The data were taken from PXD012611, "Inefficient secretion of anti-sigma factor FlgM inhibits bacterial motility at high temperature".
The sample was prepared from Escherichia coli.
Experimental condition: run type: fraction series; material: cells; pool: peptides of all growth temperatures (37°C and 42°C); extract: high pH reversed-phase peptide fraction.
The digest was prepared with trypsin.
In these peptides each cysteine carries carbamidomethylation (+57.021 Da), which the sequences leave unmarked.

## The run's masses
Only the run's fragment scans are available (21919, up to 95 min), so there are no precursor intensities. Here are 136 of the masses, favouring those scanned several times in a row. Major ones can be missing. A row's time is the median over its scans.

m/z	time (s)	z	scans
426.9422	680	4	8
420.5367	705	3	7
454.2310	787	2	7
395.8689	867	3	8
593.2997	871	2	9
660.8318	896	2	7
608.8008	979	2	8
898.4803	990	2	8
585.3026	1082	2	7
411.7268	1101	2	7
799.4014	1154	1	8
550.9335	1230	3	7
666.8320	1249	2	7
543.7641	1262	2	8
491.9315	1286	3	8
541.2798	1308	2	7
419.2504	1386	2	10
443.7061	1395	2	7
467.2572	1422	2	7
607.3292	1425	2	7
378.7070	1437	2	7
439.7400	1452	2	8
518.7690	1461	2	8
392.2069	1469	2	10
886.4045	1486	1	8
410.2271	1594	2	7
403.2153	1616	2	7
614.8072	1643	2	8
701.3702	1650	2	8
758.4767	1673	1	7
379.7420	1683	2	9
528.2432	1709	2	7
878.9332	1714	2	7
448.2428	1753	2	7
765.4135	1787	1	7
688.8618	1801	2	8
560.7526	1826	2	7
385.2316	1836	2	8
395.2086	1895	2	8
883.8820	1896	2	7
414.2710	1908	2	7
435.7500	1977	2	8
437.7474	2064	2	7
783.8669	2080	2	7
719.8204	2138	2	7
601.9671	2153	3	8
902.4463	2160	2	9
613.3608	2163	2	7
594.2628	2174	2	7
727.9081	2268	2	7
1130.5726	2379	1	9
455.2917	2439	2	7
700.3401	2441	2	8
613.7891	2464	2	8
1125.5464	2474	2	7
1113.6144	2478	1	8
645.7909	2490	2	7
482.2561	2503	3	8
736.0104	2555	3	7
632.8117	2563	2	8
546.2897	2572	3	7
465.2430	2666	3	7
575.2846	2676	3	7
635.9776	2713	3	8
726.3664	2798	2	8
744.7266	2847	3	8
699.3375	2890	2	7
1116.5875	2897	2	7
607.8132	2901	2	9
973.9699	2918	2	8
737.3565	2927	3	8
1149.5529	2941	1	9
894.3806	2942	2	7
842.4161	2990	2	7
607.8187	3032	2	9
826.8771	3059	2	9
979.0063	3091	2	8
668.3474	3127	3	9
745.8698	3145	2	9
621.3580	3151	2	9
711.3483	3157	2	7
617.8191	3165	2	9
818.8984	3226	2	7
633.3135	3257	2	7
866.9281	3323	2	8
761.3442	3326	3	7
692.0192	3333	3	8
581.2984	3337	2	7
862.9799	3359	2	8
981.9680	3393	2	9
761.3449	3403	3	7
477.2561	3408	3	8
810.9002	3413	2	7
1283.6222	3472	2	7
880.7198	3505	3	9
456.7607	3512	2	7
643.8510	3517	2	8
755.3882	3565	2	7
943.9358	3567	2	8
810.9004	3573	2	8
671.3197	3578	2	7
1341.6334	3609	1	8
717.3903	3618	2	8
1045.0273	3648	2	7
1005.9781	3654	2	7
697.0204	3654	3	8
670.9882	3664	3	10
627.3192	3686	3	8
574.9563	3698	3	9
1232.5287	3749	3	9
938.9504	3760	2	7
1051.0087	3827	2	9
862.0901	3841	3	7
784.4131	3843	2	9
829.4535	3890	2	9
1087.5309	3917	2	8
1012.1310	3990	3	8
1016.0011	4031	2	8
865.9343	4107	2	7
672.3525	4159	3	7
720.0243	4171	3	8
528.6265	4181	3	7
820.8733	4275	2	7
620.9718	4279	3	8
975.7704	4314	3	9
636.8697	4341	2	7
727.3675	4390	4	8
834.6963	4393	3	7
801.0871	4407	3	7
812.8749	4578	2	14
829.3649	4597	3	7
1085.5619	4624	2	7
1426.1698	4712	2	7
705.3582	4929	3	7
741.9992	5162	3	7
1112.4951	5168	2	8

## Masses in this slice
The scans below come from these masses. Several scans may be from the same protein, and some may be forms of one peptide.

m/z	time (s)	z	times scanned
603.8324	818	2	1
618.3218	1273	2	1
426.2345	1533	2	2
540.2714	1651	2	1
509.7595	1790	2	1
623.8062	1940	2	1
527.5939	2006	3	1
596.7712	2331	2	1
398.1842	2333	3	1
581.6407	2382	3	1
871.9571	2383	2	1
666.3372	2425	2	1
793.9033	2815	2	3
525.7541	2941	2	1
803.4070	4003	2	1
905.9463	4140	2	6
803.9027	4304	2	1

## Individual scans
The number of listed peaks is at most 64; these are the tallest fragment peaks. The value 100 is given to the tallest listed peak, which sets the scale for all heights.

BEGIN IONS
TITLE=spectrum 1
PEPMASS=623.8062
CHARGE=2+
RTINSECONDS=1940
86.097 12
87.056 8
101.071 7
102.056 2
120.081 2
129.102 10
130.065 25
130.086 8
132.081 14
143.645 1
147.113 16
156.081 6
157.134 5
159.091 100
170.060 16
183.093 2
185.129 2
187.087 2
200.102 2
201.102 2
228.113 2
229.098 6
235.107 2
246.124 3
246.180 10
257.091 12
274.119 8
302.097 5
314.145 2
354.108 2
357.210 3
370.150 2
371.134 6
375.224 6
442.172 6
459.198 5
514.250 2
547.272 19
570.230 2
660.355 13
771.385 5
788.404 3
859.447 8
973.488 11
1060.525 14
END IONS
Annotation: 147.113: y1+; 246.180: y2+; 375.224: y3+; 547.272: y5+; 660.355: y6+; 788.404: y7+; 859.447: y8+; 973.488: y9+; 1060.525: y10+; 274.119: b2+; 459.198: b4+; 129.102: y1-H2O+; 130.086: y1-NH3+; 357.210: y3-H2O+; 771.385: y7-NH3+; 370.150: b3-H2O+; 371.134: b3-NH3+; 442.172: b4-NH3+; 570.230: b5-NH3+; 246.124: a2+; 200.102: AQ internal; 302.097: GDE internal; 314.145: NAQ internal; 86.097: imm(L/I); 87.056: imm(N); 101.071: imm(Q); 102.056: imm(E); 159.091: imm(W)
Top hit: WSNAQLGDEVK
Estimated confidence: very high, 99%
Source protein: Phosphoglycerol transferase I (mdoB, Q8XB59)

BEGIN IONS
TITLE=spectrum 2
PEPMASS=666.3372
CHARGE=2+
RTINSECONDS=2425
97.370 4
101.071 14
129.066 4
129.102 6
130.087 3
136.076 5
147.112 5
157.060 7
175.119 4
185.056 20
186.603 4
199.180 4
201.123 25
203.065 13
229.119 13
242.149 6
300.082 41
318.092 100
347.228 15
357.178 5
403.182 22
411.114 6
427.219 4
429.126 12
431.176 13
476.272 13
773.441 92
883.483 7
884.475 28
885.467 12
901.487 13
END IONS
Annotation: 147.112: y1+; 347.228: y3+; 476.272: y4+; 773.441: y7+; 901.487: y8+; 203.065: b2+; 318.092: b3+; 431.176: b4+; 129.102: y1-H2O+; 130.087: y1-NH3+; 883.483: y8-H2O+; 884.475: y8-NH3+; 185.056: b2-H2O+; 300.082: b3-H2O+; 403.182: a4+; 201.123: TV internal; 229.119: DI internal; 242.149: IQ internal; 357.178: DIQ internal; 427.219: PTVE internal; 101.071: imm(Q)
Top hit: N(deam)SDIQPTVESLK
Estimated confidence: very high, 98%
Source protein: Histidine-binding periplasmic protein (hisJ, P0AEU2)

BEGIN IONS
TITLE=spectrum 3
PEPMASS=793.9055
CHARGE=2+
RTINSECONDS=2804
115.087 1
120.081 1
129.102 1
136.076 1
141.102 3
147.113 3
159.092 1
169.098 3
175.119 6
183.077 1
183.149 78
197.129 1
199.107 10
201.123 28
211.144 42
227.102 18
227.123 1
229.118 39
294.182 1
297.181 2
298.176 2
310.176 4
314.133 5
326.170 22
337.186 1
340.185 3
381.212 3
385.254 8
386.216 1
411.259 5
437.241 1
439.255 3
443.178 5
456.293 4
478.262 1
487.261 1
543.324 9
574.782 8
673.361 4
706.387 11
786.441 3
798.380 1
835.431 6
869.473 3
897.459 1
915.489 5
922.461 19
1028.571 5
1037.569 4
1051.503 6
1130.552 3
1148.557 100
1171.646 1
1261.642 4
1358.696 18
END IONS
Annotation: 175.119: y1+; 385.254: y3+; 456.293: y4+; 543.324: y5+; 706.387: y6+; 835.431: y7+; 922.461: y8+; 1051.503: y9+; 1148.557: y10+; 574.782: y10++; 1261.642: y11+; 1358.696: y12+; 229.118: b2+; 326.170: b3+; 439.255: b4+; 1130.552: y10-H2O+; 201.123: a2+; 298.176: a3+; 411.259: a4+; 141.102: AP-CO internal; 169.098: AP internal; 183.149: PL-CO internal; 199.107: EP-CO internal; 211.144: PL internal; 227.102: EP internal; 314.133: PES internal; 340.185: EPL internal; 437.241: EPLP internal; 443.178: PESE internal; 136.076: imm(Y)
Top hit: VEPLPESEYSAPLR
Estimated confidence: very high, 99%
Source protein: Phosphoglycerol transferase I (mdoB, Q8XB59)
Apparently also in the isolation window: LDDNTIEISVTPNR, charge 2, m/z 793.90; its peaks: 386.216: y3+; 487.261: y4+; 673.361: y6+; 786.441: y7+; 915.489: y8+; 1028.571: y9+

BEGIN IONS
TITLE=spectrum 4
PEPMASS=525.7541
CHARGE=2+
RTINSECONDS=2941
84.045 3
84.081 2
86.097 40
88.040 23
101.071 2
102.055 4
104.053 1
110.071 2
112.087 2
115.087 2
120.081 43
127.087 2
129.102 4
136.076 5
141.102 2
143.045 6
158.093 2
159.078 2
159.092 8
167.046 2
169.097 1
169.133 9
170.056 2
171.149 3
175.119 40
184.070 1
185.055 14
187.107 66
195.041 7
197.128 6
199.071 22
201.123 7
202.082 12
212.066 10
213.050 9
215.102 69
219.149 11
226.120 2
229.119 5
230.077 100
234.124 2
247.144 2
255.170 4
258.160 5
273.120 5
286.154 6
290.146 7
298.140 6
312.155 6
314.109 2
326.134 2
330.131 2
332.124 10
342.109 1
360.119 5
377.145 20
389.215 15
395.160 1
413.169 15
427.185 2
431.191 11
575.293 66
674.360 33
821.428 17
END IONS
Annotation: 175.119: y1+; 290.146: y2+; 389.215: y3+; 575.293: y4+; 674.360: y5+; 821.428: y6+; 230.077: b2+; 377.145: b3+; 158.093: y1-NH3+; 273.120: y2-NH3+; 212.066: b2-H2O+; 213.050: b2-NH3+; 360.119: b3-NH3+; 88.040: a1+; 202.082: a2+; 187.107: VD-CO internal; 215.102: VD internal; 219.149: FV-CO internal; 247.144: FV internal; 258.160: VW-CO internal; 286.154: VW internal; 112.087: imm(R-NH3); 120.081: imm(F); 159.092: imm(W)
Top hit: DNFVWVDR
Estimated confidence: very high, 99%
Source protein: Phosphoglycerol transferase I (mdoB, Q8XB59)

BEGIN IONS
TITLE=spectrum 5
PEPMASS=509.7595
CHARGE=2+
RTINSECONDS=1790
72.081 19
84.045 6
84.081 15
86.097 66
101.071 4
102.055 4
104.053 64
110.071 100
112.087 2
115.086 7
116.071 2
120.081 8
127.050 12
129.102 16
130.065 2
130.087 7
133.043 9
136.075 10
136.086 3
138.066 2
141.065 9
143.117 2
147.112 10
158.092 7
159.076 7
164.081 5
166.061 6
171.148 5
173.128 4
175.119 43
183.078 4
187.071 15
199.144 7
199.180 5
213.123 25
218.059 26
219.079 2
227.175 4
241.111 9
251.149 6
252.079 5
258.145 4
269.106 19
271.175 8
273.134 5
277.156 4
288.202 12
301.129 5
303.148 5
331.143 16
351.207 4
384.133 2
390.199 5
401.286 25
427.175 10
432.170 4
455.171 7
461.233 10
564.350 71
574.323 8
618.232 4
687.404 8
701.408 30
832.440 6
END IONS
Annotation: 175.119: y1+; 288.202: y2+; 401.286: y3+; 564.350: y4+; 701.408: y5+; 351.207: y5++; 832.440: y6+; 187.071: b2+; 455.171: b4+; 618.232: b5+; 158.092: y1-NH3+; 271.175: y2-NH3+; 159.076: a2+; 427.175: a4+; 199.180: II-CO internal; 227.175: II internal; 241.111: MH-CO internal; 269.106: MH internal; 273.134: HY-CO internal; 277.156: YI internal; 301.129: HY internal; 384.133: DMH internal; 432.170: MHY internal; 86.097: imm(L/I); 104.053: imm(M); 110.071: imm(H); 112.087: imm(R-NH3); 136.075: imm(Y)
Top hit: ADMHYIIR
Estimated confidence: very high, 99%
Source protein: Peptidase T (pepT, P65804)

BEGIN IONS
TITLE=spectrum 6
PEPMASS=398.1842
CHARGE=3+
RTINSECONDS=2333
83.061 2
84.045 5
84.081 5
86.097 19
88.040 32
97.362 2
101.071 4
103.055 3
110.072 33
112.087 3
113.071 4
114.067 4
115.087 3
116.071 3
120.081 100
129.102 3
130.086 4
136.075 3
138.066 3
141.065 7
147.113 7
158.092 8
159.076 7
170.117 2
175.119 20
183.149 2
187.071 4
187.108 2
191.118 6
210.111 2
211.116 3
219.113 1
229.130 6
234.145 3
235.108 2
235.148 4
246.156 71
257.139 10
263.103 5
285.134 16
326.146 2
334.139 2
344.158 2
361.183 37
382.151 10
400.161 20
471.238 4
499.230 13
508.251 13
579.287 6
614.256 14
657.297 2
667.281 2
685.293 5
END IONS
Annotation: 175.119: y1+; 246.156: y2+; 361.183: y3+; 508.251: y4+; 579.287: y5+; 285.134: b2+; 400.161: b3+; 499.230: b4+; 614.256: b5+; 685.293: b6+; 158.092: y1-NH3+; 229.130: y2-NH3+; 344.158: y3-NH3+; 382.151: b3-H2O+; 667.281: b6-H2O+; 257.139: a2+; 471.238: a4+; 657.297: a6+; 159.076: DA-CO internal; 187.071: DA internal; 191.118: AF-CO internal; 219.113: AF internal; 235.108: FD-CO internal; 263.103: FD internal; 334.139: DAF internal; 88.040: imm(D); 110.072: imm(H); 112.087: imm(R-NH3); 120.081: imm(F)
Top hit: HFDVDAFDAR
Estimated confidence: very high, 99%
Source protein: Peptidase T (pepT, P65804)

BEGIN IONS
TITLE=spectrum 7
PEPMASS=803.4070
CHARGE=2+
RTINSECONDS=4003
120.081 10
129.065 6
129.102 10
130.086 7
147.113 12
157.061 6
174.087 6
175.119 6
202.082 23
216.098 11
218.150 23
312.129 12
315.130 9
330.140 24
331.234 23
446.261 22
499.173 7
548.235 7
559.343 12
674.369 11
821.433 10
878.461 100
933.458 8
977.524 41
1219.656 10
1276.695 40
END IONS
Annotation: 147.113: y1+; 218.150: y2+; 331.234: y3+; 446.261: y4+; 559.343: y5+; 674.369: y6+; 821.433: y7+; 878.461: y8+; 977.524: y9+; 1219.656: y11+; 202.082: b2+; 330.140: b3+; 129.102: y1-H2O+; 130.086: y1-NH3+; 312.129: b3-H2O+; 499.173: b5-NH3+; 174.087: a2+; 216.098: SQ internal; 315.130: QGE internal; 120.081: imm(F)
Top hit: NSQGELVGFDIDLAK
Estimated confidence: very high, 99%
Source protein: Histidine-binding periplasmic protein (hisJ, P0AEU2)

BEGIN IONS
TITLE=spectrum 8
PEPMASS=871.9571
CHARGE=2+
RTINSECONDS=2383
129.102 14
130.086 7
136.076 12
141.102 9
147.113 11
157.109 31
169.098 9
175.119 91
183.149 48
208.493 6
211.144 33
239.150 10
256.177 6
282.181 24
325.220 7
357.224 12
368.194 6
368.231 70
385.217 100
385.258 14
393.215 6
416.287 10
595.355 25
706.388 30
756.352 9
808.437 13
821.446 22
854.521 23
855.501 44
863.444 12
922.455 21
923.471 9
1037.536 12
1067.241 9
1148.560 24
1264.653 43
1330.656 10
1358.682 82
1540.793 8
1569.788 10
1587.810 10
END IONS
Against scan 3, the neutral mass is about 156.10 Da heavier. Shared peaks include scan 3's y1+, y3+, y6+, y8+ and y10+. Moved by the same mass: scan 3's b2+ to 385.217 (b3+ here), b4+ to 595.355 (b5+ here).
Annotation: 175.119: y1+; 385.258: y3+; 706.388: y6+; 922.455: y8+; 1148.560: y10+; 256.177: b2+; 385.217: b3+; 595.355: b5+; 821.446: b7+; 1037.536: b9+; 1358.682: b12+; 157.109: y1-H2O+; 368.231: y3-NH3+; 1569.788: y14-NH3+; 239.150: b2-NH3+; 368.194: b3-NH3+; 357.224: a3+; 1330.656: a12+; 863.444: precursor-NH3++; 141.102: AP-CO internal; 169.098: AP internal; 183.149: PL-CO internal; 211.144: PL internal; 282.181: APL internal; 136.076: imm(Y)
Top hit: RVEPLPESEYSAPLR
Estimated confidence: very high, 99%
Source protein: Phosphoglycerol transferase I (mdoB, Q8XB59)

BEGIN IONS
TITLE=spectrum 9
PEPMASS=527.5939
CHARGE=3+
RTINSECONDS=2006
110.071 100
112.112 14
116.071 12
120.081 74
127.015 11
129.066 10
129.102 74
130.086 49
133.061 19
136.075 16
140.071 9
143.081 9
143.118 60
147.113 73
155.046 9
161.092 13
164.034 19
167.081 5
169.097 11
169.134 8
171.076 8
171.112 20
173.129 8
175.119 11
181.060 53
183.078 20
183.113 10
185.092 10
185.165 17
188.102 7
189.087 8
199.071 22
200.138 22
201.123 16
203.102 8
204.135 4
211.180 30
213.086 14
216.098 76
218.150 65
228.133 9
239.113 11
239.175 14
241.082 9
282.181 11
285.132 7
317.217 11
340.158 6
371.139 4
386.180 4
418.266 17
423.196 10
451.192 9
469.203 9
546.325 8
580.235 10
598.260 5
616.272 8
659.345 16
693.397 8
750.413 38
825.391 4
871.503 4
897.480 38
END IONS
Annotation: 147.113: y1+; 218.150: y2+; 317.217: y3+; 418.266: y4+; 546.325: y5+; 693.397: y6+; 750.413: y7+; 897.480: y8+; 216.098: b2+; 129.102: y1-H2O+; 130.086: y1-NH3+; 200.138: y2-H2O+; 201.123: y2-NH3+; 199.071: b2-NH3+; 188.102: a2+; 143.118: VA-CO internal; 171.112: VA internal; 185.092: TT-H2O internal; 203.102: TT internal; 239.113: TH internal; 285.132: HF internal; 386.180: THF internal; 469.203: ETTH internal; 110.071: imm(H); 120.081: imm(F)
Top hit: SQETTHFGFQTVAK
Estimated confidence: very high, 99%
Source protein: Ubiquinone/menaquinone biosynthesis C-methyltransferase UbiE (ubiE, P0A888)

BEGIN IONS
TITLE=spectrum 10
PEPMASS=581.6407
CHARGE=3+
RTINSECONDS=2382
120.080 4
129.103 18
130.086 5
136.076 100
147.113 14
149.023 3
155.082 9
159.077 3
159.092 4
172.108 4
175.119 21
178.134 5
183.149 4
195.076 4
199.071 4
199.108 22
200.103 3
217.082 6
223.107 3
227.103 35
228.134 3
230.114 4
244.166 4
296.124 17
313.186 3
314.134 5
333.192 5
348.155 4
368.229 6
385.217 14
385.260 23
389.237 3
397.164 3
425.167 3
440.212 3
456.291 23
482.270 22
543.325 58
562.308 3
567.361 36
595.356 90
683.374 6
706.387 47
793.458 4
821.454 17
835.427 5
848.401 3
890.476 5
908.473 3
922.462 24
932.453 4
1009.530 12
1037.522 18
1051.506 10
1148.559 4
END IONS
Same neutral mass as scan 8, at another charge and at about the same time. The peaks in common include scan 8's b5+, b7+, b9+, y1+, y3+, y6+, y8+ and y10+.
Annotation: 175.119: y1+; 385.260: y3+; 456.291: y4+; 543.325: y5+; 706.387: y6+; 835.427: y7+; 922.462: y8+; 1051.506: y9+; 1148.559: y10+; 385.217: b3+; 482.270: b4+; 595.356: b5+; 821.454: b7+; 908.473: b8+; 1037.522: b9+; 368.229: y3-NH3+; 120.080: b2-NH3++; 890.476: b8-H2O+; 567.361: a5+; 793.458: a7+; 1009.530: a9+; 159.077: SA internal; 199.071: ES-H2O internal; 199.108: EP-CO internal; 217.082: ES internal; 227.103: EP internal; 296.124: PES-H2O internal; 314.134: PES internal; 136.076: imm(Y)
Top hit: RVEPLPESEYSAPLR
Estimated confidence: very high, 99%
Source protein: Phosphoglycerol transferase I (mdoB, Q8XB59)

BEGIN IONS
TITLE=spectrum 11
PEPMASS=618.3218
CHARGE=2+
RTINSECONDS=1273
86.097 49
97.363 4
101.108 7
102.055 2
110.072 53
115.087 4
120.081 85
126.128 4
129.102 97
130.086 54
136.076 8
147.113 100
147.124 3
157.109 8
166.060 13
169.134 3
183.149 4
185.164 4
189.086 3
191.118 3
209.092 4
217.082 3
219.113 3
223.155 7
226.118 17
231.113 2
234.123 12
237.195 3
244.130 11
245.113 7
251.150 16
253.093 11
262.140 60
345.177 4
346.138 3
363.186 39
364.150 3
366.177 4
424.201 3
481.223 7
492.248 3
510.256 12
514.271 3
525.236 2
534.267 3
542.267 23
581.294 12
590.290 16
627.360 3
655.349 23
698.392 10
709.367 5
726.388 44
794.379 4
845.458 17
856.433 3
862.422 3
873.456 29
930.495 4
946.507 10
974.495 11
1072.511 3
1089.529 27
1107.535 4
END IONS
Annotation: 147.113: y1+; 262.140: y2+; 363.186: y3+; 510.256: y4+; 581.294: y5+; 542.267: b4+; 655.349: b5+; 726.388: b6+; 873.456: b7+; 974.495: b8+; 1089.529: b9+; 129.102: y1-H2O+; 130.086: y1-NH3+; 244.130: y2-H2O+; 245.113: y2-NH3+; 345.177: y3-H2O+; 492.248: y4-H2O+; 525.236: b4-NH3+; 709.367: b6-NH3+; 856.433: b7-NH3+; 1072.511: b9-NH3+; 514.271: a4+; 627.360: a5+; 698.392: a6+; 845.458: a7+; 946.507: a8+; 189.086: TD-CO internal; 191.118: AF-CO internal; 217.082: TD internal; 219.113: AF internal; 346.138: FTD-H2O internal; 364.150: FTD internal; 86.097: imm(L/I); 101.108: imm(K); 102.055: imm(E); 120.081: imm(F)
Top hit: RQQEIAFTDK
Estimated confidence: very high, 99%
Source protein: Histidine-binding periplasmic protein (hisJ, P0AEU2)

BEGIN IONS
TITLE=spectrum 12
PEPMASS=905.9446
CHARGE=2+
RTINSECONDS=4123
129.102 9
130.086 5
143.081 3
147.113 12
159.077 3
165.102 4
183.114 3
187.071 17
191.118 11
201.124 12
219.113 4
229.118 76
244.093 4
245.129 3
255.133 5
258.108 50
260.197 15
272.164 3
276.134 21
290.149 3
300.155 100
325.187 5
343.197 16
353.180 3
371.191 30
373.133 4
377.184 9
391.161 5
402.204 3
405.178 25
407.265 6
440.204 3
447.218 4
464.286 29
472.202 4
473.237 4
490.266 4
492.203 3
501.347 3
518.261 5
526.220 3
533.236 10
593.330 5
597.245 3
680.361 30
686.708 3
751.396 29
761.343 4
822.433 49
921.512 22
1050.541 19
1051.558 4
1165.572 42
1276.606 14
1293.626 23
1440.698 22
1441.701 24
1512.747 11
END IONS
Annotation: 147.113: y1+; 260.197: y2+; 407.265: y3+; 464.286: y4+; 593.330: y5+; 680.361: y6+; 751.396: y7+; 822.433: y8+; 921.512: y9+; 1050.541: y10+; 1165.572: y11+; 1293.626: y12+; 1440.698: y13+; 229.118: b2+; 300.155: b3+; 371.191: b4+; 518.261: b5+; 761.343: b7+; 129.102: y1-H2O+; 130.086: y1-NH3+; 1276.606: y12-NH3+; 353.180: b4-H2O+; 201.124: a2+; 272.164: a3+; 343.197: a4+; 490.266: a5+; 143.081: AA internal; 159.077: AS internal; 187.071: DA internal; 191.118: AF-CO internal; 219.113: AF internal; 244.093: QD internal; 258.108: DAA internal; 276.134: FQ internal; 290.149: AAF internal; 373.133: QDE internal; 391.161: FQD internal; 405.178: DAAF internal; 472.202: QDEV internal; 1441.701: y13+ M+1
Top hit: IDAAFQDEVAASEGFLK
Estimated confidence: very high, 99%
Source protein: Histidine-binding periplasmic protein (hisJ, P0AEU2)

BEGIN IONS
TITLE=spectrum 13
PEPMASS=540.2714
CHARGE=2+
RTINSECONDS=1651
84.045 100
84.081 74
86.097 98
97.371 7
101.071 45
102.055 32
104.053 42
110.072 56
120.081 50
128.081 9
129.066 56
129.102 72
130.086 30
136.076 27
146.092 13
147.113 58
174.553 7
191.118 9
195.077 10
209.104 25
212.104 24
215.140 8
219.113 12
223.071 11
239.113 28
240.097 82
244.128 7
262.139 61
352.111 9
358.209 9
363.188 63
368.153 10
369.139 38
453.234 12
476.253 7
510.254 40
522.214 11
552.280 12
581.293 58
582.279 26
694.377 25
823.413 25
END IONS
Compared with scan 11, this peptide measures about 156.10 Da lighter. Shared peaks include that scan's y1+, y2+, y3+, y4+ and y5+.
Annotation: 147.113: y1+; 262.139: y2+; 363.188: y3+; 510.254: y4+; 581.293: y5+; 694.377: y6+; 823.413: y7+; 129.102: y1-H2O+; 130.086: y1-NH3+; 244.128: y2-H2O+; 239.113: b2-H2O+; 240.097: b2-NH3+; 368.153: b3-H2O+; 369.139: b3-NH3+; 552.280: b5-H2O+; 101.071: a1+; 191.118: AF-CO internal; 219.113: AF internal; 84.045: imm(E-H2O); 84.081: imm(K-NH3); 86.097: imm(L/I); 102.055: imm(E); 120.081: imm(F)
Top hit: QQEIAFTDK
Estimated confidence: very high, 99%
Source protein: Histidine-binding periplasmic protein (hisJ, P0AEU2)

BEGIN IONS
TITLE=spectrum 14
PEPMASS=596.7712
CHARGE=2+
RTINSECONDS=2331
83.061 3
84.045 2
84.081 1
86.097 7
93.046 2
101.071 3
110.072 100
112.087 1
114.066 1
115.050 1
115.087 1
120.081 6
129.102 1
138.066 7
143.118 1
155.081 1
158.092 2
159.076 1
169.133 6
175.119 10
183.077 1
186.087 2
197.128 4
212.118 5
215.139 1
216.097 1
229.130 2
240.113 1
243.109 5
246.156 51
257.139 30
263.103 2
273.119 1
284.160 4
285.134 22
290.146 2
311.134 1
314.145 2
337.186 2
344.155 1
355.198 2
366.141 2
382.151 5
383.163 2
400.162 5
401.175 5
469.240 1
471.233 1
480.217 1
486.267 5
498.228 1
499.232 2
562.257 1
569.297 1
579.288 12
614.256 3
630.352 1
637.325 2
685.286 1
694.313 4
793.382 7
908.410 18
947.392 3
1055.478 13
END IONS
The same neutral mass as scan 6, at another charge and at about the same time. Recurring here: scan 6's b2+, b3+, b4+, b5+, b6+, y1+, y2+ and y5+.
Annotation: 175.119: y1+; 246.156: y2+; 579.288: y5+; 290.146: y5++; 694.313: y6+; 793.382: y7+; 908.410: y8+; 1055.478: y9+; 285.134: b2+; 400.162: b3+; 499.232: b4+; 614.256: b5+; 685.286: b6+; 947.392: b8+; 158.092: y1-NH3+; 229.130: y2-NH3+; 344.155: y3-NH3+; 562.257: y5-NH3+; 382.151: b3-H2O+; 257.139: a2+; 471.233: a4+; 263.103: FD internal; 110.072: imm(H); 112.087: imm(R-NH3); 120.081: imm(F)
Top hit: HFDVDAFDAR
Estimated confidence: very high, 99%
Source protein: Peptidase T (pepT, P65804)

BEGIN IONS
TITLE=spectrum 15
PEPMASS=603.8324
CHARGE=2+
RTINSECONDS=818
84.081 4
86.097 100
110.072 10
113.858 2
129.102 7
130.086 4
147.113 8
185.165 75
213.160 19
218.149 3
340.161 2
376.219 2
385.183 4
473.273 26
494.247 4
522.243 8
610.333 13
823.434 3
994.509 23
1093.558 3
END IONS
Annotation: 147.113: y1+; 218.149: y2+; 376.219: y4+; 473.273: y5+; 610.333: y6+; 823.434: y8+; 994.509: y10+; 1093.558: y11+; 213.160: b2+; 129.102: y1-H2O+; 130.086: y1-NH3+; 185.165: a2+; 385.183: VGNN internal; 84.081: imm(K-NH3); 86.097: imm(L/I); 110.072: imm(H)
Top hit: IVGNNVHPGTAK
Estimated confidence: very high, 99%
Source protein: Peptidase T (pepT, P65804)

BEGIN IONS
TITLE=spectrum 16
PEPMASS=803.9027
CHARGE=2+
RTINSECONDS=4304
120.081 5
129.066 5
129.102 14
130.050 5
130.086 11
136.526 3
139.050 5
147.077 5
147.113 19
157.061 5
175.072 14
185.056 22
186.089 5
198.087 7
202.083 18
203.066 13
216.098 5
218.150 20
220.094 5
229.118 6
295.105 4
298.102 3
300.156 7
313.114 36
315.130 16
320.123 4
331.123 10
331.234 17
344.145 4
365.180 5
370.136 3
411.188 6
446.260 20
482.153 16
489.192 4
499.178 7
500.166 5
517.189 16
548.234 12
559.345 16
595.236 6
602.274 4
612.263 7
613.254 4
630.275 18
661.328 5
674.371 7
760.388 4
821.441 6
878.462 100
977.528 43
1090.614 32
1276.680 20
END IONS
Compared with scan 7, this peptide measures about 0.99 Da heavier. Shared peaks include scan 7's y2+, y3+, y4+, y5+, y6+, y7+, y8+ and y9+. Shifted by that mass: scan 7's b3+ to 331.123.
Annotation: 147.113: y1+; 218.150: y2+; 331.234: y3+; 446.260: y4+; 559.345: y5+; 674.371: y6+; 821.441: y7+; 878.462: y8+; 977.528: y9+; 1090.614: y10+; 1276.680: y12+; 203.066: b2+; 331.123: b3+; 517.189: b5+; 630.275: b6+; 129.102: y1-H2O+; 130.086: y1-NH3+; 185.056: b2-H2O+; 313.114: b3-H2O+; 370.136: b4-H2O+; 499.178: b5-H2O+; 500.166: b5-NH3+; 612.263: b6-H2O+; 175.072: a2+; 489.192: a5+; 602.274: a6+; 186.089: QG internal; 198.087: SQ-H2O internal; 216.098: SQ internal; 229.118: DI internal; 300.156: GEL internal; 315.130: QGE internal; 320.123: GFD internal; 344.145: DID internal; 120.081: imm(F)
Top hit: N(deam)SQGELVGFDIDLAK
Estimated confidence: high, 95%
Source protein: Histidine-binding periplasmic protein (hisJ, P0AEU2)

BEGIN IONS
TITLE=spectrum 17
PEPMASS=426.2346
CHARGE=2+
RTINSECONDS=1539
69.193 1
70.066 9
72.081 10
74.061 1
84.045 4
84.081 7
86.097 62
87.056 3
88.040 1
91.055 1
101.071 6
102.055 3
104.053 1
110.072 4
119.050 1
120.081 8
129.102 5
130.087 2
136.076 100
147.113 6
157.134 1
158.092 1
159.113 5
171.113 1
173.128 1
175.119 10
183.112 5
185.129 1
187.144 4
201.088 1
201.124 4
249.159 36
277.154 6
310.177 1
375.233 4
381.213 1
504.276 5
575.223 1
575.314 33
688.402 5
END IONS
Annotation: 175.119: y1+; 375.233: y3+; 504.276: y4+; 575.314: y5+; 688.402: y6+; 277.154: b2+; 158.092: y1-NH3+; 249.159: a2+; 157.134: LA-CO internal; 173.128: SI-CO internal; 183.112: SI-H2O internal; 185.129: LA internal; 201.088: AE internal; 201.124: SI internal; 84.045: imm(E-H2O); 86.097: imm(L/I); 102.055: imm(E); 136.076: imm(Y)
Top hit: YLAESIR
Estimated confidence: very high, 99%
Source protein: Ubiquinone/menaquinone biosynthesis C-methyltransferase UbiE (ubiE, P0A888)

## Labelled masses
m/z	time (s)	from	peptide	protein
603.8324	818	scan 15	IVGNNVHPGTAK	pepT
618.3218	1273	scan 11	RQQEIAFTDK	hisJ
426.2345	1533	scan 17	YLAESIR	ubiE
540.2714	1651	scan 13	QQEIAFTDK	hisJ
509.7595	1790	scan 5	ADMHYIIR	pepT
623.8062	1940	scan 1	WSNAQLGDEVK	mdoB
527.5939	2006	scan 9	SQETTHFGFQTVAK	ubiE
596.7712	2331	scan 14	HFDVDAFDAR	pepT
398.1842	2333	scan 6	HFDVDAFDAR	pepT
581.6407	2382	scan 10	RVEPLPESEYSAPLR	mdoB
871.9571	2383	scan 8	RVEPLPESEYSAPLR	mdoB
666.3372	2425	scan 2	N(deam)SDIQPTVESLK	hisJ
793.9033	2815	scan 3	VEPLPESEYSAPLR	mdoB
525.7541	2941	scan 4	DNFVWVDR	mdoB
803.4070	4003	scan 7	NSQGELVGFDIDLAK	hisJ
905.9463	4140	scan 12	IDAAFQDEVAASEGFLK	hisJ
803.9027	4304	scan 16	N(deam)SQGELVGFDIDLAK	hisJ

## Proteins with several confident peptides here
- Scans 1, 3, 4, 8 and 10: 4 peptides of Phosphoglycerol transferase I (mdoB, Q8XB59). These scans cover residues 522-536, 546-553 and 655-665 of its 763 residues.
- Scans 2, 7, 11, 12, 13 and 16: 5 peptides of Histidine-binding periplasmic protein (hisJ, P0AEU2). These scans cover residues 43-57, 99-108, 121-132 and 177-193 of its 260 residues.
- Scans 5, 6, 14 and 15: 3 peptides of Peptidase T (pepT, P65804). These scans cover residues 181-190, 217-228 and 273-280 of its 408 residues.
- Scans 9 and 17: 2 peptides of Ubiquinone/menaquinone biosynthesis C-methyltransferase UbiE (ubiE, P0A888). These scans cover residues 5-18 and 207-213 of its 251 residues.